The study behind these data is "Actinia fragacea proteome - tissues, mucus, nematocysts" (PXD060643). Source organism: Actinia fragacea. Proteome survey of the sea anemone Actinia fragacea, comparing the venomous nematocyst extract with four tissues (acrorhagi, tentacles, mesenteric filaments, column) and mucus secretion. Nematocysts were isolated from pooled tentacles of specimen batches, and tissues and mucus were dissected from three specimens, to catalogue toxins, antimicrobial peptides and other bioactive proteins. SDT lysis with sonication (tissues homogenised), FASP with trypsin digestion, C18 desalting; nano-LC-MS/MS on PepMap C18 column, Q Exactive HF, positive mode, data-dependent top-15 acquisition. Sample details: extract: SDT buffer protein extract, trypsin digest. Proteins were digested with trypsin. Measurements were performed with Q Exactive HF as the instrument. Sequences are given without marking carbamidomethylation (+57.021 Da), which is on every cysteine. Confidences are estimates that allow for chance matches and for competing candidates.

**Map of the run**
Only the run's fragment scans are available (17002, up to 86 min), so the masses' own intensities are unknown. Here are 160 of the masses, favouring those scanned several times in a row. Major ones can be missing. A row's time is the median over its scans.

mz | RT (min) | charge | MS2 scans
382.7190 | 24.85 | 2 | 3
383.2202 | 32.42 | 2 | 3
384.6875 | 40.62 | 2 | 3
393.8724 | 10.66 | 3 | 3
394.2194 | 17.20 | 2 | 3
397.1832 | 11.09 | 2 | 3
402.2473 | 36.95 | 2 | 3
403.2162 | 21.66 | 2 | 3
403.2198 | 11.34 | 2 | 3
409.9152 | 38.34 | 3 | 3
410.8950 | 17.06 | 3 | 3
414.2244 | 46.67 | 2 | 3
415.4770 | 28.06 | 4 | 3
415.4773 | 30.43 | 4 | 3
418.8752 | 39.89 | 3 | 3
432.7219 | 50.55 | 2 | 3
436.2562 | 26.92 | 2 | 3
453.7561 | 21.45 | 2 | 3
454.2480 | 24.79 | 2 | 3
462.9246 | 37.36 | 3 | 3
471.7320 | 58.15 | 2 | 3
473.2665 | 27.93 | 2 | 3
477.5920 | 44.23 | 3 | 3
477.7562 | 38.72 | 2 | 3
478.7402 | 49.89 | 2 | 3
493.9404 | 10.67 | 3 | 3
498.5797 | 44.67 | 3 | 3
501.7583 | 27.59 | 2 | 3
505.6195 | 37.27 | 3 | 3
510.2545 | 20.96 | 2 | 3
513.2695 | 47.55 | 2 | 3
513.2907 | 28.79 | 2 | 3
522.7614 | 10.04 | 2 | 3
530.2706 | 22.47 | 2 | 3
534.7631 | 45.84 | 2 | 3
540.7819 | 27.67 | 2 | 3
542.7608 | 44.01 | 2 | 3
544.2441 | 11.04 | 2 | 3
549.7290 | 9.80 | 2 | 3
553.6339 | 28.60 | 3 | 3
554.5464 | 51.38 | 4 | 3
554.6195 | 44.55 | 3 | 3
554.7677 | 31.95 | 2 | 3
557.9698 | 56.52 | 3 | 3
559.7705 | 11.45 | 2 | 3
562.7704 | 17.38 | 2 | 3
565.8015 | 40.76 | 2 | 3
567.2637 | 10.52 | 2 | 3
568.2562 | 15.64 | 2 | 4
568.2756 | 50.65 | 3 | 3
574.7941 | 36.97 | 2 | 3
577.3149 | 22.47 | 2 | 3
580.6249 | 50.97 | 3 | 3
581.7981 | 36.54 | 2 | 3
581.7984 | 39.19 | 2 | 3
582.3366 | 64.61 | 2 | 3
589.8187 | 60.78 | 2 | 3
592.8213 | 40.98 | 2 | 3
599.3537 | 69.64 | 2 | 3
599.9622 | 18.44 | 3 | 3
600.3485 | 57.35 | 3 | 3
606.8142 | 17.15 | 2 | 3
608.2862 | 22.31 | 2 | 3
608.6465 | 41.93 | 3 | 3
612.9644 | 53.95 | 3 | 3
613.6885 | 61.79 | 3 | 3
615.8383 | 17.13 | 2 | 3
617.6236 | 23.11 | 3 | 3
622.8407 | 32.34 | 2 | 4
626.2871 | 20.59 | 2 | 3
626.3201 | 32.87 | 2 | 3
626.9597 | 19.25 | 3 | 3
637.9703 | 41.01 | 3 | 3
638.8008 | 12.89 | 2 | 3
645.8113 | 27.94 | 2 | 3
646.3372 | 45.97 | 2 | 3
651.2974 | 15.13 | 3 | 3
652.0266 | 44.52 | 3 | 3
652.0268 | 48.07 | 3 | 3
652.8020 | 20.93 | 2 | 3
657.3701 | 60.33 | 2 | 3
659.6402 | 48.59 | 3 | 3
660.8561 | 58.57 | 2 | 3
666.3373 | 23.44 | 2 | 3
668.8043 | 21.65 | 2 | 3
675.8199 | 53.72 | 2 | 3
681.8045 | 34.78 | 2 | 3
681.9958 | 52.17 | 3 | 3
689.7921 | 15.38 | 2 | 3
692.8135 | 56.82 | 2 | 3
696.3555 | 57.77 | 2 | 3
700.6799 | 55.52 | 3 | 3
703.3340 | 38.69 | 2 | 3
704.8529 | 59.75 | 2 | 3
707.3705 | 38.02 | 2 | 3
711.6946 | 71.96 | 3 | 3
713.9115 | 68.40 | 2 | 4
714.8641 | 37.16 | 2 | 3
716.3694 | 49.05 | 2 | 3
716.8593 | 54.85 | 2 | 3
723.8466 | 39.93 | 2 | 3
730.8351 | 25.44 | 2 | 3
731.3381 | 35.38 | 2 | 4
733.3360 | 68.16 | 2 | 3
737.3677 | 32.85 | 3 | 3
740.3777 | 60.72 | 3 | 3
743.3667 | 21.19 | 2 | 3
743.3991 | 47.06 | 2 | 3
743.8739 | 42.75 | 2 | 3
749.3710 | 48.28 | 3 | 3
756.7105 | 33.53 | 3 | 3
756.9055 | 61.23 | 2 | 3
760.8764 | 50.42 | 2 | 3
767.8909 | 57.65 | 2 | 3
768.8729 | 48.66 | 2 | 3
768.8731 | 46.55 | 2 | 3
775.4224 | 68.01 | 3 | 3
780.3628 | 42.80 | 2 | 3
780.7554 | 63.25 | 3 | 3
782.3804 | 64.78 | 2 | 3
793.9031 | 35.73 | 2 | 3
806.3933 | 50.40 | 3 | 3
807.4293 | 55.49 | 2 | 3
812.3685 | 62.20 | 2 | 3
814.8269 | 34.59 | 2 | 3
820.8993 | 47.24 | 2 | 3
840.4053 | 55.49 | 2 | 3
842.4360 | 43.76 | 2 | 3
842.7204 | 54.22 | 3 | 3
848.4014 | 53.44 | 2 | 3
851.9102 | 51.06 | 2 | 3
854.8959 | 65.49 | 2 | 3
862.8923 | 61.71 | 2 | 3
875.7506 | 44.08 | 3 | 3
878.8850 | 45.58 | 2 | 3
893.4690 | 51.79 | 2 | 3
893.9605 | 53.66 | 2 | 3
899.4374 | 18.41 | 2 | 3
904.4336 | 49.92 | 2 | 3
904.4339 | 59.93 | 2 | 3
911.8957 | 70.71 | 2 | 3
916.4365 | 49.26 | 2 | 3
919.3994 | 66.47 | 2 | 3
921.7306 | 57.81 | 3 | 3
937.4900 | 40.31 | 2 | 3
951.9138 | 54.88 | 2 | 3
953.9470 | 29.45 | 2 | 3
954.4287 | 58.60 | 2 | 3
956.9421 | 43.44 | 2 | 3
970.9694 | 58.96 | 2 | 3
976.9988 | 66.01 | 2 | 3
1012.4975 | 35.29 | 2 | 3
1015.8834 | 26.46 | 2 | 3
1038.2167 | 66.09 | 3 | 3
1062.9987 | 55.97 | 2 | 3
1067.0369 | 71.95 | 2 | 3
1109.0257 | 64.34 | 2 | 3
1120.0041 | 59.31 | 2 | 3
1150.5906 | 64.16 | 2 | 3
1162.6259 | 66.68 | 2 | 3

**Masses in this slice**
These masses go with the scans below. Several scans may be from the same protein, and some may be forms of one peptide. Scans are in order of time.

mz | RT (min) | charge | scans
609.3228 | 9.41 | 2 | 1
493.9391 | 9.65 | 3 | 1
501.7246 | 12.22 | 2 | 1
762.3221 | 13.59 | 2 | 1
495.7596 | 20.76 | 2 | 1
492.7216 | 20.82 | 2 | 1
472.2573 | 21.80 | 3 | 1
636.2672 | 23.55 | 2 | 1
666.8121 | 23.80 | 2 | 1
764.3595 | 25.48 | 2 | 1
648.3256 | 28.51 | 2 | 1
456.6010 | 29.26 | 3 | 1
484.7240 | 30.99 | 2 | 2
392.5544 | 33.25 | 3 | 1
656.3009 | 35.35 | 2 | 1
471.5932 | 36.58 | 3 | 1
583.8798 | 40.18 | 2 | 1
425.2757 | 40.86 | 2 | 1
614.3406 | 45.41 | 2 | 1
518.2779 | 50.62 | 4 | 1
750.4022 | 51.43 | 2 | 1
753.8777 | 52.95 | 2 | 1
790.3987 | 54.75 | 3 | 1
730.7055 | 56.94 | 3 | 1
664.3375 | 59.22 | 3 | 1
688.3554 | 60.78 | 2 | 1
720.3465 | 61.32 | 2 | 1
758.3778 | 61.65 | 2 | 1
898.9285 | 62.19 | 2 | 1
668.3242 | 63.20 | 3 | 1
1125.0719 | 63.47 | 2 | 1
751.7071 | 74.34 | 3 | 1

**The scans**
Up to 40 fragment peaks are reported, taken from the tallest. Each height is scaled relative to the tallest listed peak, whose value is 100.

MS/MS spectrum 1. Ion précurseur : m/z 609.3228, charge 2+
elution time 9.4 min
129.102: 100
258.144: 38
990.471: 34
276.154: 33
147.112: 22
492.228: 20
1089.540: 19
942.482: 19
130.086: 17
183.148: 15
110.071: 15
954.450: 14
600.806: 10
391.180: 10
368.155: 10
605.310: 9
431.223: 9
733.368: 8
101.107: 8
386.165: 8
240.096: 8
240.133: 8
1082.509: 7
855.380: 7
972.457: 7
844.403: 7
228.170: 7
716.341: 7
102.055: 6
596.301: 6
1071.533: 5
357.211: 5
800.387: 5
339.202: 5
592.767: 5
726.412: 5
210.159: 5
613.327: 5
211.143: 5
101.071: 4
Sequence: KVEQQITDEK
Est. probability: 0.99
Source protein: Uncharacterized protein LOC116290940 isoform X2 (LOC116290940, A0A6P8HMQ2, Actinia tenebrosa)
Peaks accounted for: [(129.10, "y1-H2O"), (258.14, "y2-H2O"), (990.47, "y8"), (276.15, "y2"), (147.11, "y1"), (492.23, "y4"), (1089.54, "y9"), (942.48, "b8"), (130.09, "y1-NH3"), (600.81, "prec-NH3++"), (391.18, "y3"), (368.16, "int EQQ-H2O"), (605.31, "y5"), (431.22, "y7++"), (733.37, "y6"), (101.11, "a1"), (386.17, "int EQQ"), (972.46, "y8-H2O"), (844.40, "y7-NH3"), (228.17, "b2"), (716.34, "y6-NH3"), (102.06, "imm(E)"), (596.30, "b5-NH3"), (1071.53, "b9"), (357.21, "b3"), (339.20, "b3-H2O"), (726.41, "b6"), (210.16, "b2-H2O"), (613.33, "b5"), (211.14, "b2-NH3"), (101.07, "imm(Q)")]

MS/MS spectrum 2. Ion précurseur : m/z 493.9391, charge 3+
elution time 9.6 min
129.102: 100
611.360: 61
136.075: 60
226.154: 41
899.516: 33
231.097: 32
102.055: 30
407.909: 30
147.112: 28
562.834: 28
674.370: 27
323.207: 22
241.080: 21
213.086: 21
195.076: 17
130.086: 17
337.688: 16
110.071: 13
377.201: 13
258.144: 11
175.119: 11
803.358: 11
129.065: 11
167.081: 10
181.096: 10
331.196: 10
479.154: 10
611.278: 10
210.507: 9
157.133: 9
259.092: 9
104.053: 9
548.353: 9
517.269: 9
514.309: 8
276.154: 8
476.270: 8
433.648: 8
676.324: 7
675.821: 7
Sequence: EEPPKPKPTVTEK
Est. probability: 0.99
Source protein: a variant or close relative of Titin-like isoform X3 (LOC116288075, A0A6P8HDK5, Actinia tenebrosa)
Peaks accounted for: [(129.10, "y1-H2O"), (611.36, "y11++"), (226.15, "int PK"), (899.52, "y8"), (231.10, "a2"), (102.06, "a1"), (407.91, "y11+++"), (147.11, "y1"), (562.83, "y10++"), (674.37, "y6"), (323.21, "int PPK"), (241.08, "b2-H2O"), (130.09, "y1-NH3"), (337.69, "y6++"), (377.20, "y3"), (258.14, "y2-H2O"), (259.09, "b2"), (548.35, "int PPKPK"), (514.31, "y9++"), (276.15, "y2"), (476.27, "y4")]

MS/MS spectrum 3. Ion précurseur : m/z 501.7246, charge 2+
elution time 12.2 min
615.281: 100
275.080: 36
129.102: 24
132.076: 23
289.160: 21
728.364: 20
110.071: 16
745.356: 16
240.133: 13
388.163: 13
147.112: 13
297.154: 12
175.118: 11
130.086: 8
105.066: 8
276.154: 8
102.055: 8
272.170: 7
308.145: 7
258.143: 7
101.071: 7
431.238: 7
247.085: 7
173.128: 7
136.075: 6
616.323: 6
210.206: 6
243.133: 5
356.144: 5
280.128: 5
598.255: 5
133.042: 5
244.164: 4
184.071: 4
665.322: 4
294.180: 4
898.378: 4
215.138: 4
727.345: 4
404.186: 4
Sequence: NCIPNDGGR
Est. probability: 0.99
Source protein: Titin-like isoform X3 (LOC116288075, A0A6P8HDK5, Actinia tenebrosa)
Peaks accounted for: [(615.28, "y6"), (275.08, "b2"), (289.16, "y3"), (728.36, "y7"), (388.16, "b3"), (175.12, "y1"), (308.15, "y6++"), (247.09, "a2"), (598.26, "y6-NH3"), (133.04, "imm(C(cam))"), (404.19, "y4")]

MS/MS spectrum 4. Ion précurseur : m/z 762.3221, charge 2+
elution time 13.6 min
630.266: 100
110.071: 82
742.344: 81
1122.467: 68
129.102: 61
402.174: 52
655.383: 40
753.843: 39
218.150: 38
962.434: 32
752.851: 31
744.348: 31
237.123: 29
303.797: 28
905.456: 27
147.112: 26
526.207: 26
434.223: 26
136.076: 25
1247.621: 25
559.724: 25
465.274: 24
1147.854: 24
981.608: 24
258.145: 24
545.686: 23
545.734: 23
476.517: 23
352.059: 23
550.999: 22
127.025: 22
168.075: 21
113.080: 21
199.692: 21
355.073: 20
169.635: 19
Sequence: TYHCLDNGTDEAK
Est. probability: 0.90
Source protein: Uncharacterized protein LOC116290940 isoform X2 (LOC116290940, A0A6P8HMQ2, Actinia tenebrosa)
Peaks accounted for: [(630.27, "y11++"), (110.07, "imm(H)"), (1122.47, "y10"), (129.10, "y1-H2O"), (402.17, "b3"), (218.15, "y2"), (962.43, "y9"), (237.12, "a2"), (147.11, "y1"), (526.21, "int HCLD"), (136.08, "imm(Y)")]

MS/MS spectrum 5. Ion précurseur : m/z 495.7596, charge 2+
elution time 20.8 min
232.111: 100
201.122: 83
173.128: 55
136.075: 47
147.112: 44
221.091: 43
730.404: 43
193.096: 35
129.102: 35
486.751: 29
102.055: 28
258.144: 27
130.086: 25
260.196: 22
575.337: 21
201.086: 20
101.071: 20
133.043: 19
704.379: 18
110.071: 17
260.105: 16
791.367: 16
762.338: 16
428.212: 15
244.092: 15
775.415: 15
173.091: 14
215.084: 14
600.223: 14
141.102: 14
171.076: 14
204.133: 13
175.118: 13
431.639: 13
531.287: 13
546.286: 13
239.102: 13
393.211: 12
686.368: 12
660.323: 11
Sequence: CVAINEVGK at M+1
Est. probability: 0.98
Source protein: Titin-like isoform X3 (LOC116288075, A0A6P8HDK5, Actinia tenebrosa)
Peaks accounted for: [(232.11, "a2"), (147.11, "y1"), (730.40, "y7"), (129.10, "y1-H2O"), (102.06, "imm(E)"), (130.09, "y1-NH3"), (133.04, "a1"), (260.11, "b2"), (428.21, "int AINE"), (204.13, "y2"), (546.29, "y5")]

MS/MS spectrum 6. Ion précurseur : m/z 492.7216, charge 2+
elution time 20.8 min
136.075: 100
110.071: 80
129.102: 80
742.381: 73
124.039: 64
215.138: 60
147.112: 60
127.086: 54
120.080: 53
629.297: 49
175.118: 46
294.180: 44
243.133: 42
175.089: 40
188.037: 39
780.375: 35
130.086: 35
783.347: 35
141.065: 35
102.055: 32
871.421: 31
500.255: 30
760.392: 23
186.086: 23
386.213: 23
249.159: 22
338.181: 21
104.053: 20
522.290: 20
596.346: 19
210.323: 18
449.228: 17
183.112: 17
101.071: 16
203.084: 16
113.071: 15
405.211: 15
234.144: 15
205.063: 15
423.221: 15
Sequence: GM(ox)EEVEFK
Est. probability: 0.99
Source protein: a variant or close relative of Titin-like isoform X3 (LOC116288075, A0A6P8HDK5, Actinia tenebrosa)
Peaks accounted for: [(129.10, "y1-H2O"), (147.11, "y1"), (120.08, "imm(F)"), (294.18, "y2"), (780.38, "y6"), (130.09, "y1-NH3"), (141.07, "b2-CH4SO"), (102.06, "imm(E)"), (104.05, "imm(M)"), (522.29, "y4"), (405.21, "y3-H2O"), (205.06, "b2"), (423.22, "y3")]

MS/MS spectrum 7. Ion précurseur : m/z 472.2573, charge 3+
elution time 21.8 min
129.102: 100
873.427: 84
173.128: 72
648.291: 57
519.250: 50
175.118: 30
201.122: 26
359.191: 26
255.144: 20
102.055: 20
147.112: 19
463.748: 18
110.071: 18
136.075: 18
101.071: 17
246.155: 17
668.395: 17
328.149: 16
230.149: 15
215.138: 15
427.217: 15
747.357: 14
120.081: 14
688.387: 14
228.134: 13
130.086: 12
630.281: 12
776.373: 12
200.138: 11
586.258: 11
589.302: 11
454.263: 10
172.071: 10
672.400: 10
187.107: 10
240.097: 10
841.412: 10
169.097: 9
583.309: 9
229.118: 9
Sequence: LKPTEVVEGSEAR
Est. probability: 0.90
Source protein: Titin-like isoform X3 (LOC116288075, A0A6P8HDK5, Actinia tenebrosa)
Peaks accounted for: [(648.29, "y6"), (519.25, "y5"), (175.12, "y1"), (102.06, "imm(E)"), (246.16, "y2"), (668.40, "b6"), (328.15, "int PTE"), (427.22, "int PTEV"), (747.36, "y7"), (630.28, "y6-H2O")]

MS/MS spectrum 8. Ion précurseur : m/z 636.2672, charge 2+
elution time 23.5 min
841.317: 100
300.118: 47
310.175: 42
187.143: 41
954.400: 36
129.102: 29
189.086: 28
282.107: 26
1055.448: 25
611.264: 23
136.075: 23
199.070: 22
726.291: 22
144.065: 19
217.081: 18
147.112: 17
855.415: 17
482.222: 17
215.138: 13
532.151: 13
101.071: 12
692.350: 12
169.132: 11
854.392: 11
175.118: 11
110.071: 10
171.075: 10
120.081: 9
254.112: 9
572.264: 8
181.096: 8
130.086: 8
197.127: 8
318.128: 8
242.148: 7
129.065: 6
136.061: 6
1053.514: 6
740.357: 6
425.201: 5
Sequence: DTTIDDEGDYK
Est. probability: 0.99
Source protein: Titin-like isoform X3 (LOC116288075, A0A6P8HDK5, Actinia tenebrosa)
Peaks accounted for: [(841.32, "y7"), (300.12, "b3-H2O"), (310.18, "y2"), (187.14, "int TI-CO"), (954.40, "y8"), (129.10, "y1-H2O"), (189.09, "a2"), (1055.45, "y9"), (611.26, "y5"), (136.08, "imm(Y)"), (199.07, "b2-H2O"), (726.29, "y6"), (217.08, "b2"), (147.11, "y1"), (482.22, "y4"), (215.14, "int TI"), (130.09, "y1-NH3"), (197.13, "int TI-H2O"), (318.13, "b3"), (425.20, "y3")]

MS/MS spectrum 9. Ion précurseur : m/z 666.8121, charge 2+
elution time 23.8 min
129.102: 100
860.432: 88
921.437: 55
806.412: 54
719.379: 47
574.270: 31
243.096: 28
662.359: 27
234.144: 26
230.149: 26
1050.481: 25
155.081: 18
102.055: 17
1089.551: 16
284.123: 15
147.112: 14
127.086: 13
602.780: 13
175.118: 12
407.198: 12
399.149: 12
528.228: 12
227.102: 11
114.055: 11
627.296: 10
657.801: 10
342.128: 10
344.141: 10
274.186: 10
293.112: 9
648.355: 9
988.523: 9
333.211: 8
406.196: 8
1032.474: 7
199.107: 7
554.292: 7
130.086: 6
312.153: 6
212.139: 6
Sequence: GAGPEDSGPYQVR
Est. probability: 0.99
Source protein: Titin-like isoform X3 (LOC116288075, A0A6P8HDK5, Actinia tenebrosa)
Peaks accounted for: [(921.44, "y8"), (806.41, "y7"), (719.38, "y6"), (574.27, "y10++"), (662.36, "y5"), (1050.48, "y9"), (102.06, "imm(E)"), (284.12, "int GPE"), (602.78, "y11++"), (175.12, "y1"), (399.15, "int GPED"), (657.80, "prec-H2O++"), (342.13, "int PED"), (274.19, "y2"), (1032.47, "y9-H2O")]

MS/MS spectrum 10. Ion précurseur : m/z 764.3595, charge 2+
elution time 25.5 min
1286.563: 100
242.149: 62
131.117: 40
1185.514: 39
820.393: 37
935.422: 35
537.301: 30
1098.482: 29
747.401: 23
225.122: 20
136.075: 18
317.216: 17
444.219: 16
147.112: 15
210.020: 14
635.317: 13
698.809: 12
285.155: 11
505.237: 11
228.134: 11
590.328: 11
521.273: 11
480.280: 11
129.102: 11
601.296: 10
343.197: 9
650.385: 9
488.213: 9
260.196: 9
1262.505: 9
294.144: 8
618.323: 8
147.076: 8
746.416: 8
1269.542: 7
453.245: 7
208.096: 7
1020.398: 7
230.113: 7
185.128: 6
Sequence: IQTSYDGQNCTLK
Est. probability: 0.99
Source protein: Titin-like isoform X3 (LOC116288075, A0A6P8HDK5, Actinia tenebrosa)
Peaks accounted for: [(1286.56, "y11"), (242.15, "b2"), (1185.51, "y10"), (820.39, "y7"), (935.42, "y8"), (1098.48, "y9"), (225.12, "b2-NH3"), (136.08, "imm(Y)"), (147.11, "y1"), (635.32, "y5"), (698.81, "y12-H2O++"), (521.27, "y4"), (129.10, "y1-H2O"), (343.20, "b3"), (260.20, "y2"), (1269.54, "y11-NH3"), (230.11, "int QT")]

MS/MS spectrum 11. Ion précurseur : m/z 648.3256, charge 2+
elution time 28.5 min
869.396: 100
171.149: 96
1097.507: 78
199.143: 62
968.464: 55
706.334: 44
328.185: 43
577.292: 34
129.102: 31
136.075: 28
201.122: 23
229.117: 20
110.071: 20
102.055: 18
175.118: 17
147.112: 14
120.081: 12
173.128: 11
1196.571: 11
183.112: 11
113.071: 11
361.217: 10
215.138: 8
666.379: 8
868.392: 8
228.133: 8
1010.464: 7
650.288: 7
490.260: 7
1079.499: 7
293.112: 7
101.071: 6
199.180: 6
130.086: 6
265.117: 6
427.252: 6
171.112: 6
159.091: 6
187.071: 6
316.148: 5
Sequence: VVEVYESESVR
Est. probability: 0.99
Source protein: Titin-like isoform X3 (LOC116288075, A0A6P8HDK5, Actinia tenebrosa)
Peaks accounted for: [(869.40, "y7"), (171.15, "a2"), (1097.51, "y9"), (199.14, "b2"), (968.46, "y8"), (706.33, "y6"), (328.19, "b3"), (577.29, "y5"), (136.08, "imm(Y)"), (201.12, "int VE-CO"), (229.12, "int VE"), (102.06, "imm(E)"), (175.12, "y1"), (1196.57, "y10"), (361.22, "y3"), (490.26, "y4"), (1079.50, "y9-H2O"), (293.11, "int YE"), (265.12, "int YE-CO"), (427.25, "b4"), (316.15, "int ESV")]

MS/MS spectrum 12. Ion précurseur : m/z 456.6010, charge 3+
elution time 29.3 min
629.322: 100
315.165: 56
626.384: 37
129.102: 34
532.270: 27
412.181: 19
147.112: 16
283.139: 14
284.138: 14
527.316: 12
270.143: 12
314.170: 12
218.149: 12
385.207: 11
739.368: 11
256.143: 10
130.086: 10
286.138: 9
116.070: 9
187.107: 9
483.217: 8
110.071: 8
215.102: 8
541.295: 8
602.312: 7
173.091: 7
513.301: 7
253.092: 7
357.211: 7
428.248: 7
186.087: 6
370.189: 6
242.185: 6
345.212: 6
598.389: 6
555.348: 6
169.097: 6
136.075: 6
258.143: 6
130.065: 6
Sequence: LKDVVAIPGQEAK
Est. probability: 0.99
Source protein: Titin-like isoform X3 (LOC116288075, A0A6P8HDK5, Actinia tenebrosa)
Peaks accounted for: [(629.32, "y6"), (315.17, "y6++"), (626.38, "b6"), (129.10, "y1-H2O"), (532.27, "y5"), (412.18, "int PGQE"), (147.11, "y1"), (283.14, "int PGQ"), (314.17, "int DVV"), (218.15, "y2"), (385.21, "int DVVA"), (130.09, "y1-NH3"), (187.11, "int DV-CO"), (483.22, "int PGQEA"), (215.10, "int DV"), (357.21, "b3"), (186.09, "int GQ"), (242.19, "b2"), (598.39, "a6"), (555.35, "b5")]

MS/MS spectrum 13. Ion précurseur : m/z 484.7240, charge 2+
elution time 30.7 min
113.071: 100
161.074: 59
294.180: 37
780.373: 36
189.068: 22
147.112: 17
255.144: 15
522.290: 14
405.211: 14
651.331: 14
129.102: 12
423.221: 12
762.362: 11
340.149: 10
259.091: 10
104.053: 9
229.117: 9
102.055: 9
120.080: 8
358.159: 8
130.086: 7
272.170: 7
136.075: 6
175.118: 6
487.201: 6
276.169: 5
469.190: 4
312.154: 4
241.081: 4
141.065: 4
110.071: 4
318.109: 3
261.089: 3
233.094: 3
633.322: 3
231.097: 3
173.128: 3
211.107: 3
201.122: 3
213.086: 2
Compared with scan 6, the neutral mass is about 16.00 Da lighter. Shared peaks include that scan's y1, y2, y3, y4 and y6. Shifted by that mass: that scan's b2 to 189.07.
Sequence: GMEEVEFK
Est. probability: 0.99
Source protein: a variant or close relative of Titin-like isoform X3 (LOC116288075, A0A6P8HDK5, Actinia tenebrosa)
Peaks accounted for: [(161.07, "a2"), (294.18, "y2"), (780.37, "y6"), (189.07, "b2"), (147.11, "y1"), (522.29, "y4"), (405.21, "y3-H2O"), (651.33, "y5"), (129.10, "y1-H2O"), (423.22, "y3"), (762.36, "y6-H2O"), (340.15, "int EEV-H2O"), (259.09, "int EE"), (104.05, "imm(M)"), (229.12, "int EV"), (102.06, "imm(E)"), (120.08, "imm(F)"), (358.16, "int EEV"), (130.09, "y1-NH3"), (487.20, "int EEVE"), (276.17, "y2-H2O"), (241.08, "int EE-H2O"), (318.11, "b3"), (261.09, "int ME"), (233.09, "int ME-CO"), (633.32, "y5-H2O"), (231.10, "int EE-CO"), (211.11, "int EV-H2O"), (201.12, "int EV-CO")]

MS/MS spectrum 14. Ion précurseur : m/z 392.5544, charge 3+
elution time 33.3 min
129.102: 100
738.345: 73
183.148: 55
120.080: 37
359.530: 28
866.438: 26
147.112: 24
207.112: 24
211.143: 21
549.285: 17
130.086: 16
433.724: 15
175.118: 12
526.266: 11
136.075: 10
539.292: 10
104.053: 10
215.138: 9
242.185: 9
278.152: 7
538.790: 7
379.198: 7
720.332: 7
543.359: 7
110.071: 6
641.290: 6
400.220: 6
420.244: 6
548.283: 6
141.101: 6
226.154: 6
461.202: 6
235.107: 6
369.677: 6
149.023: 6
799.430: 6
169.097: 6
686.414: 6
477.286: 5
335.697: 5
Sequence: VPIKPDFTMK
Est. probability: 0.99
Source protein: Titin-like isoform X3 (LOC116288075, A0A6P8HDK5, Actinia tenebrosa)
Peaks accounted for: [(129.10, "y1-H2O"), (738.35, "y6"), (120.08, "imm(F)"), (359.53, "y9+++"), (866.44, "y7"), (147.11, "y1"), (211.14, "b4-NH3++"), (130.09, "y1-NH3"), (433.72, "y7++"), (526.27, "y4"), (104.05, "imm(M)"), (242.19, "int IK"), (278.15, "y2"), (538.79, "y9++"), (379.20, "y3"), (720.33, "y6-H2O"), (641.29, "y5"), (226.15, "int KP"), (461.20, "int PDFT"), (369.68, "y6++")]

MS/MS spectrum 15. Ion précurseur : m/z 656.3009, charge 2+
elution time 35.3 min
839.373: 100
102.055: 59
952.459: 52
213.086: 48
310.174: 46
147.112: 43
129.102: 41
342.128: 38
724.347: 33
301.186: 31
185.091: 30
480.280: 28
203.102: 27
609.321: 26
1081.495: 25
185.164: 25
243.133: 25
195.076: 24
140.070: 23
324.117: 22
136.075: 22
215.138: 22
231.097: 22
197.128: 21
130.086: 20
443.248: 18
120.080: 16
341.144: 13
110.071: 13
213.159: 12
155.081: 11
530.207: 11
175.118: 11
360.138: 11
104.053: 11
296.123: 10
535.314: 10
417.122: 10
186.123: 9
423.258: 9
Sequence: ETELDDEGLYK
Est. probability: 0.99
Source protein: Titin-like isoform X3 (LOC116288075, A0A6P8HDK5, Actinia tenebrosa)
Peaks accounted for: [(839.37, "y7"), (102.06, "a1"), (952.46, "y8"), (213.09, "b2-H2O"), (310.17, "y2"), (147.11, "y1"), (129.10, "y1-H2O"), (342.13, "b3-H2O"), (724.35, "y6"), (480.28, "y4"), (203.10, "a2"), (609.32, "y5"), (1081.50, "y9"), (243.13, "int EL"), (136.08, "imm(Y)"), (215.14, "int EL-CO"), (231.10, "b2"), (130.09, "y1-NH3"), (360.14, "b3"), (417.12, "int DDEG"), (423.26, "y3")]

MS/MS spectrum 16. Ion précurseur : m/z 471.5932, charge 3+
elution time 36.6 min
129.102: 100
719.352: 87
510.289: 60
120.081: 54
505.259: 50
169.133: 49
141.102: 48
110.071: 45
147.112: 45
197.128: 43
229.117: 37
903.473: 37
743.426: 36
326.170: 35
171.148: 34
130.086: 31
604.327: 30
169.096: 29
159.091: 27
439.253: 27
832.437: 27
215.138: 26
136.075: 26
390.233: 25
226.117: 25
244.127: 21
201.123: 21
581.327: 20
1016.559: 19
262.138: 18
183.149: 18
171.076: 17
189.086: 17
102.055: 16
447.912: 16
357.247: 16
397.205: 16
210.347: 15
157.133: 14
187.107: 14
Sequence: APVELAIDVDKDK
Est. probability: 0.99
Source protein: Titin-like isoform X3 (LOC116288075, A0A6P8HDK5, Actinia tenebrosa)
Peaks accounted for: [(129.10, "y1-H2O"), (719.35, "y6"), (510.29, "b5"), (505.26, "y4"), (169.13, "int PV-CO"), (141.10, "a2"), (147.11, "y1"), (197.13, "int PV"), (229.12, "int VE"), (903.47, "y8"), (326.17, "int PVE"), (130.09, "y1-NH3"), (604.33, "y5"), (169.10, "b2"), (439.25, "int PVEL"), (832.44, "y7"), (390.23, "y3"), (244.13, "y2-H2O"), (201.12, "int VE-CO"), (581.33, "b6"), (1016.56, "y9"), (262.14, "y2"), (102.06, "imm(E)"), (447.91, "y12+++"), (397.21, "b4"), (187.11, "y3-NH3++")]

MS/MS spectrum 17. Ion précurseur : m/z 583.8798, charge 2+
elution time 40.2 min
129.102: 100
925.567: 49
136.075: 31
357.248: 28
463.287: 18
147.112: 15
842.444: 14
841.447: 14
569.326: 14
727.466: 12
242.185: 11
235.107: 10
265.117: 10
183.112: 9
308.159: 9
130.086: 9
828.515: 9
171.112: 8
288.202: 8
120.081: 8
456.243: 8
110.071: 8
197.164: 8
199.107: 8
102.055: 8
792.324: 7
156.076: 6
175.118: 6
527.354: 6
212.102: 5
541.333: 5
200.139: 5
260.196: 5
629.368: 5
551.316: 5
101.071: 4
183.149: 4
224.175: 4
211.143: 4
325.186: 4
Sequence: KIPTSIGIPLK
Est. probability: 0.99
Source protein: Uncharacterized protein LOC116290940 isoform X2 (LOC116290940, A0A6P8HMQ2, Actinia tenebrosa)
Peaks accounted for: [(129.10, "y1-H2O"), (925.57, "y9"), (357.25, "y3"), (463.29, "y9++"), (147.11, "y1"), (569.33, "int PTSIGI"), (727.47, "y7"), (242.19, "b2"), (130.09, "y1-NH3"), (828.52, "y8"), (456.24, "int PTSIG"), (527.35, "y5"), (260.20, "y2"), (224.18, "b2-H2O")]

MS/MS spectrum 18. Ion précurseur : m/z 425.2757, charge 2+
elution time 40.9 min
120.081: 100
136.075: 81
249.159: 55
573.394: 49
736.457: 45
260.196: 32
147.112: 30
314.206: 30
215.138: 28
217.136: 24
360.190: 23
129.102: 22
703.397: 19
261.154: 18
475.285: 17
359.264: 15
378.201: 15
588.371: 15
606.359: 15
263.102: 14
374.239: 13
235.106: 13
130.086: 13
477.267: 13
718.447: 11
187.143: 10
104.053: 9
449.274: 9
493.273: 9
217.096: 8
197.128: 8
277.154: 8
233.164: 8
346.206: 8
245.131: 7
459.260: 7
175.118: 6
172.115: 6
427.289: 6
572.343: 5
Sequence: IYTLVIK
Est. probability: 0.99
Source protein: Uncharacterized protein LOC116290940 isoform X2 (LOC116290940, A0A6P8HMQ2, Actinia tenebrosa)
Peaks accounted for: [(136.08, "imm(Y)"), (249.16, "a2"), (573.39, "y5"), (736.46, "y6"), (260.20, "y2"), (147.11, "y1"), (314.21, "int TLV"), (215.14, "int TL"), (360.19, "b3-H2O"), (129.10, "y1-H2O"), (359.26, "y3"), (378.20, "b3"), (130.09, "y1-NH3"), (477.27, "int YTLV"), (718.45, "y6-H2O"), (187.14, "int TL-CO"), (197.13, "int TL-H2O"), (277.15, "b2"), (427.29, "int TLVI"), (572.34, "b5-H2O")]

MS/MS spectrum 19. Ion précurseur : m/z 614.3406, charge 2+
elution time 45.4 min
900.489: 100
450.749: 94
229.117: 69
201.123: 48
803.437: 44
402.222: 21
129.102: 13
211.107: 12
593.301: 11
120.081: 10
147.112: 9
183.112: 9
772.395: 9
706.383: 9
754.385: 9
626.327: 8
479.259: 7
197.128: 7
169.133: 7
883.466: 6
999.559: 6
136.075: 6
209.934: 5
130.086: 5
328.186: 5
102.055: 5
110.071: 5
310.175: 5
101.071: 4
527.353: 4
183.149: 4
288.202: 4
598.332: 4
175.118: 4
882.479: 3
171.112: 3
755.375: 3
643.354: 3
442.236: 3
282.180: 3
Sequence: EVVPPLGNFQK
Est. probability: 0.98
Source protein: Uncharacterized protein LOC116290940 isoform X2 (LOC116290940, A0A6P8HMQ2, Actinia tenebrosa)
Peaks accounted for: [(900.49, "y8"), (450.75, "y8++"), (229.12, "b2"), (201.12, "a2"), (803.44, "y7"), (402.22, "y7++"), (129.10, "y1-H2O"), (211.11, "b2-H2O"), (593.30, "y5"), (120.08, "imm(F)"), (147.11, "y1"), (706.38, "y6"), (626.33, "int PPLGNF"), (479.26, "int PPLGN"), (197.13, "int VP"), (169.13, "int VP-CO"), (883.47, "y8-NH3"), (999.56, "y9"), (130.09, "y1-NH3"), (328.19, "b3"), (102.06, "a1"), (310.18, "b3-H2O"), (101.07, "imm(Q)"), (171.11, "int LG"), (442.24, "y8-NH3++")]

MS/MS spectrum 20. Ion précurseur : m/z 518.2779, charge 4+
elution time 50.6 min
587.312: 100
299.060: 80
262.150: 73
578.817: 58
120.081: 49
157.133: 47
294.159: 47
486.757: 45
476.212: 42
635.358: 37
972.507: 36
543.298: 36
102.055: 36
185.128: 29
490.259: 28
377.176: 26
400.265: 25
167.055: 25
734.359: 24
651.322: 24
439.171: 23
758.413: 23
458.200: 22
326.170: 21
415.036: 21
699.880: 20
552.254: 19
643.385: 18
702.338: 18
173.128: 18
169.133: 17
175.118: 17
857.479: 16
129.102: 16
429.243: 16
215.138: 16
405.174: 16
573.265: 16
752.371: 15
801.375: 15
Sequence: QEFAPVELAIDVDKDKPR
Est. probability: 0.99
Source protein: Titin-like isoform X3 (LOC116288075, A0A6P8HDK5, Actinia tenebrosa)
Peaks accounted for: [(578.82, "y10++"), (120.08, "imm(F)"), (157.13, "int LA-CO"), (486.76, "y8++"), (476.21, "b4"), (635.36, "y11++"), (972.51, "y8"), (543.30, "y9++"), (102.06, "imm(E)"), (185.13, "int LA"), (377.18, "a3"), (400.27, "y3"), (758.41, "y6"), (458.20, "b4-H2O"), (326.17, "int PVE"), (699.88, "y12++"), (643.39, "y5"), (175.12, "y1"), (857.48, "y7"), (429.24, "y7++"), (405.17, "b3"), (573.27, "b5"), (801.38, "b7")]

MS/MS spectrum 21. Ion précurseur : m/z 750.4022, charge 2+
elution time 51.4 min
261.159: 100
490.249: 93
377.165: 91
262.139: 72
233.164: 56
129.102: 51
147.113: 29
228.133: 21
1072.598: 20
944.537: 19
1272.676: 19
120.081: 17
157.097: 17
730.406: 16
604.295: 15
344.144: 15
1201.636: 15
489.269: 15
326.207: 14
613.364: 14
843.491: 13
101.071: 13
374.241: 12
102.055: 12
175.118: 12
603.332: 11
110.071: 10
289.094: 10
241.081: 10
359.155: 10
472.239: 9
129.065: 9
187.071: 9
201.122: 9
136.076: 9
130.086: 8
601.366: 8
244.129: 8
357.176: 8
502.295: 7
Sequence: AGVAEQTIEVVVER
Est. probability: 0.90
Source protein: Titin-like isoform X3 (LOC116288075, A0A6P8HDK5, Actinia tenebrosa)
Peaks accounted for: [(228.13, "b3"), (1072.60, "y9"), (944.54, "y8"), (1272.68, "y11"), (730.41, "y6"), (1201.64, "y10"), (843.49, "y7"), (101.07, "a2"), (102.06, "imm(E)"), (175.12, "y1"), (129.07, "b2"), (601.37, "y5"), (502.30, "y4")]

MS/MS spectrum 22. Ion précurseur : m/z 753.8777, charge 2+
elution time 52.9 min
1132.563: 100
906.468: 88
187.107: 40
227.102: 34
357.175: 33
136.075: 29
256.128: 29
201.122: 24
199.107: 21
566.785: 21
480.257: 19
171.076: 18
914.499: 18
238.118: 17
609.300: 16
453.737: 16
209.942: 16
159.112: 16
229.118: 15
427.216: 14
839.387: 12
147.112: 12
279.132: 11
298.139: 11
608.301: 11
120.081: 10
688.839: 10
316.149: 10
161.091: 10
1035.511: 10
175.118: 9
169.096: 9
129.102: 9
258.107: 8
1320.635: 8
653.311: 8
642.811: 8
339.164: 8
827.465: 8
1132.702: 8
Sequence: VSSTPEPTVEWFK
Est. probability: 0.99
Source protein: Titin-like isoform X3 (LOC116288075, A0A6P8HDK5, Actinia tenebrosa)
Peaks accounted for: [(1132.56, "y9"), (906.47, "y7"), (187.11, "b2"), (227.10, "int PE"), (357.18, "b4-H2O"), (256.13, "b3-H2O"), (201.12, "int TV"), (199.11, "int TP"), (566.79, "y9++"), (480.26, "y3"), (609.30, "y4"), (453.74, "y7++"), (159.11, "a2"), (229.12, "int VE"), (427.22, "int EPTV"), (147.11, "y1"), (608.30, "y10-H2O++"), (120.08, "imm(F)"), (1035.51, "y8"), (169.10, "b2-H2O"), (129.10, "y1-H2O"), (1320.64, "y11"), (653.31, "int PEPTVE")]

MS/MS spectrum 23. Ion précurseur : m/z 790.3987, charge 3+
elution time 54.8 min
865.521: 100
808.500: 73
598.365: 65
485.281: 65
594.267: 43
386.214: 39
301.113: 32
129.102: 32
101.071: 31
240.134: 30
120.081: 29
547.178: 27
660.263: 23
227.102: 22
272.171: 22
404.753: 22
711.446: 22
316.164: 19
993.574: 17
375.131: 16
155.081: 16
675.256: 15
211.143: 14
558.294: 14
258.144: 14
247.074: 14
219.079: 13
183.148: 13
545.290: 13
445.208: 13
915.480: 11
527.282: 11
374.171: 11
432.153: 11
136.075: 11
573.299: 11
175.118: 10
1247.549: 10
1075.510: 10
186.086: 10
Sequence: EKPFAPEFEGDEQGPLLVNPR
Est. probability: 0.99
Source protein: Titin-like isoform X3 (LOC116288075, A0A6P8HDK5, Actinia tenebrosa)
Peaks accounted for: [(865.52, "y8"), (808.50, "y7"), (598.37, "y5"), (485.28, "y4"), (386.21, "y3"), (101.07, "imm(Q)"), (240.13, "b2-H2O"), (120.08, "imm(F)"), (227.10, "int PE"), (272.17, "y2"), (404.75, "y7++"), (711.45, "y6"), (316.16, "int PFA"), (993.57, "y9"), (155.08, "int GP"), (675.26, "int PEFEGD"), (211.14, "int PL"), (258.14, "b2"), (183.15, "int PL-CO"), (445.21, "int FAPE"), (374.17, "int PEF"), (573.30, "b5"), (175.12, "y1"), (1247.55, "b11"), (1075.51, "b9"), (186.09, "int QG")]

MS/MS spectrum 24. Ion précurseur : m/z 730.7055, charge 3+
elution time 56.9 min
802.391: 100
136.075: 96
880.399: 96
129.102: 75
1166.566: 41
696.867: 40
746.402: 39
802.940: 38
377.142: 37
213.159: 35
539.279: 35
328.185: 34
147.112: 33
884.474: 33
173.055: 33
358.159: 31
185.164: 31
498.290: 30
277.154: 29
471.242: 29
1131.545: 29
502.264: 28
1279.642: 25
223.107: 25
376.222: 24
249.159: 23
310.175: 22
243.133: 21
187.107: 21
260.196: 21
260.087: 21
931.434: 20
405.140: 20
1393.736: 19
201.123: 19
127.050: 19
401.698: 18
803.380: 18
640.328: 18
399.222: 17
Sequence: GDSYYIVILSAKPEDAGTYK
Est. probability: 0.99
Source protein: Titin-like isoform X3 (LOC116288075, A0A6P8HDK5, Actinia tenebrosa)
Peaks accounted for: [(136.08, "imm(Y)"), (880.40, "y8"), (129.10, "y1-H2O"), (1166.57, "y11"), (696.87, "y13++"), (746.40, "y14++"), (802.94, "y15++"), (213.16, "int IV"), (539.28, "y5"), (147.11, "y1"), (884.47, "y16++"), (173.06, "b2"), (185.16, "int IV-CO"), (277.15, "int YI"), (1279.64, "y12"), (376.22, "int YIV"), (249.16, "int YI-CO"), (310.18, "y2"), (260.09, "b3"), (405.14, "b4-H2O"), (201.12, "int LS"), (640.33, "y12++")]

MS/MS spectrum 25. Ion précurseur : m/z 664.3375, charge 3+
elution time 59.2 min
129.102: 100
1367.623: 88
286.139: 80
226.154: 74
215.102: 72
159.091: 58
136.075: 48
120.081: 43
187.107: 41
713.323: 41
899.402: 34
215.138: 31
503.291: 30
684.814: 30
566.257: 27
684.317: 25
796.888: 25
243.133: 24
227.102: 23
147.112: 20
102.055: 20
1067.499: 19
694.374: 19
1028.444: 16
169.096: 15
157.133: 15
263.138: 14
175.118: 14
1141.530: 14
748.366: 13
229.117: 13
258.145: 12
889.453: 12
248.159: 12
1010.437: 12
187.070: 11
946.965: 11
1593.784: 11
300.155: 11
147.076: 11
Sequence: VDALPKPEIEWFCGTTK
Est. probability: 0.99
Source protein: Titin-like isoform X3 (LOC116288075, A0A6P8HDK5, Actinia tenebrosa)
Peaks accounted for: [(129.10, "y1-H2O"), (1367.62, "y11"), (286.14, "b3"), (226.15, "int PK"), (215.10, "b2"), (159.09, "imm(W)"), (120.08, "imm(F)"), (187.11, "a2"), (713.32, "y6"), (899.40, "y7"), (215.14, "int EI-CO"), (684.81, "y11++ isotope"), (566.26, "y5"), (684.32, "y11++"), (796.89, "y13++"), (243.13, "int EI"), (227.10, "int PE"), (147.11, "y1"), (102.06, "imm(E)"), (694.37, "int PKPEIE"), (1028.44, "y8"), (1141.53, "y9"), (748.37, "y12++"), (258.15, "a3"), (248.16, "y2"), (1010.44, "y8-H2O"), (187.07, "int DA"), (300.16, "int DAL")]

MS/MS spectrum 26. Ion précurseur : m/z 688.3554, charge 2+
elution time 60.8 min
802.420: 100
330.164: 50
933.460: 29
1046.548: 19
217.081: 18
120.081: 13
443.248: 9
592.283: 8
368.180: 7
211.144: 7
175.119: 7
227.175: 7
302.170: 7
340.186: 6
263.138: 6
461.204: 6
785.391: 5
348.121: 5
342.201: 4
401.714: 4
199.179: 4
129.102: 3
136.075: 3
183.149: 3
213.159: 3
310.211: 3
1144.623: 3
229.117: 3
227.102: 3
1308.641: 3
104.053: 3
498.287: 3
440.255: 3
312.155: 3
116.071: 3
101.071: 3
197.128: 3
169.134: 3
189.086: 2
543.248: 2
Sequence: TDILMPLANTMR
Est. probability: 0.99
Source protein: Uncharacterized protein LOC116290940 isoform X2 (LOC116290940, A0A6P8HMQ2, Actinia tenebrosa)
Peaks accounted for: [(802.42, "y7"), (330.16, "b3"), (933.46, "y8"), (1046.55, "y9"), (217.08, "b2"), (443.25, "b4"), (592.28, "y5"), (211.14, "int PL"), (175.12, "y1"), (227.18, "int IL"), (302.17, "a3"), (785.39, "y7-NH3"), (342.20, "int DIL"), (401.71, "y7++"), (199.18, "int IL-CO"), (183.15, "int PL-CO"), (229.12, "int DI"), (104.05, "imm(M)"), (312.16, "b3-H2O"), (189.09, "a2")]

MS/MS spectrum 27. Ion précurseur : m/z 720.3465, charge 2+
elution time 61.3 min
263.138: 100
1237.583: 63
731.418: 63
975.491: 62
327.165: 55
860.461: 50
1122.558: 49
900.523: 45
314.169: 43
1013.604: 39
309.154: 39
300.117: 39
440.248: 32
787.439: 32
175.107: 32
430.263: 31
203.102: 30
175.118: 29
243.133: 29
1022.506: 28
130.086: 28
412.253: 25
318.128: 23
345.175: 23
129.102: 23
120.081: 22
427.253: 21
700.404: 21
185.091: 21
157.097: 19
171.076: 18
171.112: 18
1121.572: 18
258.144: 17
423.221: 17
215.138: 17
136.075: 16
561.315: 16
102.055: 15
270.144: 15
Sequence: TTDFDEGLCLLR
Est. probability: 0.99
Source protein: Titin-like isoform X3 (LOC116288075, A0A6P8HDK5, Actinia tenebrosa)
Peaks accounted for: [(1237.58, "y10"), (731.42, "y6"), (975.49, "y8"), (860.46, "y7"), (1122.56, "y9"), (300.12, "b3-H2O"), (175.11, "a2"), (203.10, "b2"), (175.12, "y1"), (318.13, "b3"), (120.08, "imm(F)"), (185.09, "b2-H2O"), (561.32, "y4"), (102.06, "imm(E)")]

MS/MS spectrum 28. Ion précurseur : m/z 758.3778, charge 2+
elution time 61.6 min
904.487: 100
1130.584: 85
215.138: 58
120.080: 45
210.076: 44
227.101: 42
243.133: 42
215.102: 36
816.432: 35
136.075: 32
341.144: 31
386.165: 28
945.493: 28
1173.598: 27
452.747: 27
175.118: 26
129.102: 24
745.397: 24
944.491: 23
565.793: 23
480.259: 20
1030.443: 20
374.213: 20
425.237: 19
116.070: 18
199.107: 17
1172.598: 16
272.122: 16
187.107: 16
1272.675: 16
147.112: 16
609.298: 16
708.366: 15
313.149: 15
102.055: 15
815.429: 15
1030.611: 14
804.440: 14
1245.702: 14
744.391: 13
Sequence: VDGNPEPVVEWFK
Est. probability: 0.99
Source protein: Titin-like isoform X3 (LOC116288075, A0A6P8HDK5, Actinia tenebrosa)
Peaks accounted for: [(904.49, "y7"), (1130.58, "y9"), (120.08, "imm(F)"), (227.10, "int PE"), (215.10, "b2"), (341.14, "int NPE"), (386.17, "b4"), (452.75, "y7++"), (129.10, "y1-H2O"), (565.79, "y9++"), (480.26, "y3"), (425.24, "int EPVV"), (199.11, "int PE-CO"), (272.12, "b3"), (187.11, "a2"), (147.11, "y1"), (609.30, "y4"), (708.37, "y5"), (102.06, "imm(E)")]

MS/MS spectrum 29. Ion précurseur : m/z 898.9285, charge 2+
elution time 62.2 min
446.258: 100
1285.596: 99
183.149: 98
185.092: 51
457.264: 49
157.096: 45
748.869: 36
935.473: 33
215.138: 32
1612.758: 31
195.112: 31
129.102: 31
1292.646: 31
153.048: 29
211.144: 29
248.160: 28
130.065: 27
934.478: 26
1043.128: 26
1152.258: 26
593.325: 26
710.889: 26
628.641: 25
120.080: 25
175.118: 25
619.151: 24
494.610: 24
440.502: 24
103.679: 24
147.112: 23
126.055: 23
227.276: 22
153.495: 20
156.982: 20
Sequence: no confident match

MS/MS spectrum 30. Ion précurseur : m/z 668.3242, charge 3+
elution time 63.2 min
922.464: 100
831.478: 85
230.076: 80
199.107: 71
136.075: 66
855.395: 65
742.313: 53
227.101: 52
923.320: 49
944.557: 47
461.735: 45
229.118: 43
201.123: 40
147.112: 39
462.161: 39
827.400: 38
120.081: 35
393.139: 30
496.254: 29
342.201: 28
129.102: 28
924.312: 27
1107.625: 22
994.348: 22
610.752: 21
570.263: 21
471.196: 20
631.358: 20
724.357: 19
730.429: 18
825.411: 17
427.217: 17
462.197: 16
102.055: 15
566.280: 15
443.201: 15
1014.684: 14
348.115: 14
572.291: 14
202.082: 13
Sequence: FDAHVDGIPEPTIDWYK
Est. probability: 0.99
Source protein: Titin-like isoform X3 (LOC116288075, A0A6P8HDK5, Actinia tenebrosa)
Peaks accounted for: [(922.46, "y7"), (199.11, "int PT"), (136.08, "imm(Y)"), (855.40, "b8"), (742.31, "b7"), (227.10, "int PE"), (461.74, "y7++"), (229.12, "int ID"), (201.12, "int ID-CO"), (147.11, "y1"), (827.40, "a8"), (120.08, "imm(F)"), (496.25, "y3"), (129.10, "y1-H2O"), (570.26, "b5"), (471.20, "b4"), (724.36, "y5"), (825.41, "y6"), (427.22, "int PTID"), (102.06, "imm(E)"), (443.20, "a4")]
Probable co-eluting peptide: DNYLTVEEIIK/2 at m/z 668.85, with b2 230.08, b3 393.14, y6 730.43, y7 831.48, y8 944.56, y9 1107.63

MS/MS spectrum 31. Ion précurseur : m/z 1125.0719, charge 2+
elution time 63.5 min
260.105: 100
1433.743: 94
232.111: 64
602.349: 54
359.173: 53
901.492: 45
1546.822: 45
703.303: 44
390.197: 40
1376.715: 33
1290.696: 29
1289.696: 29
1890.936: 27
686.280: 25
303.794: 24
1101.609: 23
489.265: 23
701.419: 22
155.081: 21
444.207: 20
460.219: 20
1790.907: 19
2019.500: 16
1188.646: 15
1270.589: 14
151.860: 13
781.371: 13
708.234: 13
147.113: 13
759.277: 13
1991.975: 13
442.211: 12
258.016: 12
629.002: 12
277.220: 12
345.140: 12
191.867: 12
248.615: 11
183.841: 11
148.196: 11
Sequence: CVVTNELGSTSTVAEVLVNEK
Est. probability: 0.99
Source protein: Titin-like isoform X3 (LOC116288075, A0A6P8HDK5, Actinia tenebrosa)
Peaks accounted for: [(260.11, "b2"), (1433.74, "y14"), (232.11, "a2"), (602.35, "y5"), (359.17, "b3"), (901.49, "y8"), (1546.82, "y15"), (703.30, "b6"), (390.20, "y3"), (1376.72, "y13"), (1290.70, "y12 isotope"), (1289.70, "y12"), (1890.94, "y18"), (686.28, "b6-NH3"), (1101.61, "y10"), (489.27, "y4"), (701.42, "y6"), (444.21, "int VTNE"), (460.22, "b4"), (1188.65, "y11"), (147.11, "y1"), (442.21, "b4-H2O"), (345.14, "int TNE")]

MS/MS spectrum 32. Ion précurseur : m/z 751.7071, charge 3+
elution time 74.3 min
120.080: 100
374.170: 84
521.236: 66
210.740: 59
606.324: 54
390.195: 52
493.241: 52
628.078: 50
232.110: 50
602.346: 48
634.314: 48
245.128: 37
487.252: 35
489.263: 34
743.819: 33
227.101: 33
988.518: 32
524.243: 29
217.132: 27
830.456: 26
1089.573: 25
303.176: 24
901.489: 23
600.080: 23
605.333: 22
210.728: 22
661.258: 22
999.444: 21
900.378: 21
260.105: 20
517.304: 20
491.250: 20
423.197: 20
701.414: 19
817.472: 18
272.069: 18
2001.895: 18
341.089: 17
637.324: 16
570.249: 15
Sequence: CVATNDLGSVFTSAEVLVNEK
Est. probability: 0.99
Source protein: Titin-like isoform X3 (LOC116288075, A0A6P8HDK5, Actinia tenebrosa)
Peaks accounted for: [(120.08, "imm(F)"), (390.20, "y3"), (232.11, "a2"), (602.35, "y5"), (489.26, "y4"), (988.52, "y9"), (830.46, "y7"), (1089.57, "y10"), (901.49, "y8"), (661.26, "b6"), (999.44, "b10-H2O"), (900.38, "b9-H2O"), (260.11, "b2"), (701.41, "y6")]

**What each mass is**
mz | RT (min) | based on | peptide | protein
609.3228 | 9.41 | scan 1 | KVEQQITDEK | Uncharacterized protein LOC116290940 isoform X2 (A0A6P8HMQ2)
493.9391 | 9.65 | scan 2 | EEPPKPKPTVTEK | a variant or close relative of Titin-like isoform X3 (A0A6P8HDK5)
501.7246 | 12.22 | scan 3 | NCIPNDGGR | Titin-like isoform X3 (A0A6P8HDK5)
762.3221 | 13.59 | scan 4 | TYHCLDNGTDEAK | Uncharacterized protein LOC116290940 isoform X2 (A0A6P8HMQ2)
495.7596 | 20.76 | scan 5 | CVAINEVGK at M+1 | Titin-like isoform X3 (A0A6P8HDK5)
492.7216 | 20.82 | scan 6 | GM(ox)EEVEFK | a variant or close relative of Titin-like isoform X3 (A0A6P8HDK5)
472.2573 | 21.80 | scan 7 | LKPTEVVEGSEAR | Titin-like isoform X3 (A0A6P8HDK5)
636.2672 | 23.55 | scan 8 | DTTIDDEGDYK | Titin-like isoform X3 (A0A6P8HDK5)
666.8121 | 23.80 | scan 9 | GAGPEDSGPYQVR | Titin-like isoform X3 (A0A6P8HDK5)
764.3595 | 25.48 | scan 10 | IQTSYDGQNCTLK | Titin-like isoform X3 (A0A6P8HDK5)
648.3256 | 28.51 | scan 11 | VVEVYESESVR | Titin-like isoform X3 (A0A6P8HDK5)
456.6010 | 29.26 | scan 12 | LKDVVAIPGQEAK | Titin-like isoform X3 (A0A6P8HDK5)
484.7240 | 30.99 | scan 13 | GMEEVEFK | a variant or close relative of Titin-like isoform X3 (A0A6P8HDK5)
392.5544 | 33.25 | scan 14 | VPIKPDFTMK | Titin-like isoform X3 (A0A6P8HDK5)
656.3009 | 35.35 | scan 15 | ETELDDEGLYK | Titin-like isoform X3 (A0A6P8HDK5)
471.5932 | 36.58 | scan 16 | APVELAIDVDKDK | Titin-like isoform X3 (A0A6P8HDK5)
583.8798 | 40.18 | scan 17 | KIPTSIGIPLK | Uncharacterized protein LOC116290940 isoform X2 (A0A6P8HMQ2)
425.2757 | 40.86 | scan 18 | IYTLVIK | Uncharacterized protein LOC116290940 isoform X2 (A0A6P8HMQ2)
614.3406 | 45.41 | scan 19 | EVVPPLGNFQK | Uncharacterized protein LOC116290940 isoform X2 (A0A6P8HMQ2)
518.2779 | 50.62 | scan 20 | QEFAPVELAIDVDKDKPR | Titin-like isoform X3 (A0A6P8HDK5)
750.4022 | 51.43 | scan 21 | AGVAEQTIEVVVER | Titin-like isoform X3 (A0A6P8HDK5)
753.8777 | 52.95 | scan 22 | VSSTPEPTVEWFK | Titin-like isoform X3 (A0A6P8HDK5)
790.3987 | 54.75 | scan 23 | EKPFAPEFEGDEQGPLLVNPR | Titin-like isoform X3 (A0A6P8HDK5)
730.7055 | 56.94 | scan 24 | GDSYYIVILSAKPEDAGTYK | Titin-like isoform X3 (A0A6P8HDK5)
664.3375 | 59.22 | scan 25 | VDALPKPEIEWFCGTTK | Titin-like isoform X3 (A0A6P8HDK5)
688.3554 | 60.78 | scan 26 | TDILMPLANTMR | Uncharacterized protein LOC116290940 isoform X2 (A0A6P8HMQ2)
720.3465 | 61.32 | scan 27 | TTDFDEGLCLLR | Titin-like isoform X3 (A0A6P8HDK5)
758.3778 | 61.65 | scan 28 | VDGNPEPVVEWFK | Titin-like isoform X3 (A0A6P8HDK5)
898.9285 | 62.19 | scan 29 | unassigned | -
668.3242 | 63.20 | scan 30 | FDAHVDGIPEPTIDWYK | Titin-like isoform X3 (A0A6P8HDK5)
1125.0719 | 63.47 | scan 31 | CVVTNELGSTSTVAEVLVNEK | Titin-like isoform X3 (A0A6P8HDK5)
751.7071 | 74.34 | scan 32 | CVATNDLGSVFTSAEVLVNEK | Titin-like isoform X3 (A0A6P8HDK5)

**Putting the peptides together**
- Scans 1, 4, 17, 18, 19 and 26: 6 peptides of Uncharacterized protein LOC116290940 isoform X2 (LOC116290940, A0A6P8HMQ2, Actinia tenebrosa). These scans cover residues 207-217, 623-634, 866-876, 1540-1546 and 1707-1729 of its 1763 residues.
- Scans 2, 3, 5, 6, 7, 8, 9, 10, 11, 12, 13, 14, 15, 16, 20, 21, 22, 23, 24, 25, 27, 28, 30, 31 and 32: 24 peptides of Titin-like isoform X3 (LOC116288075, A0A6P8HDK5, Actinia tenebrosa) or of its close relatives.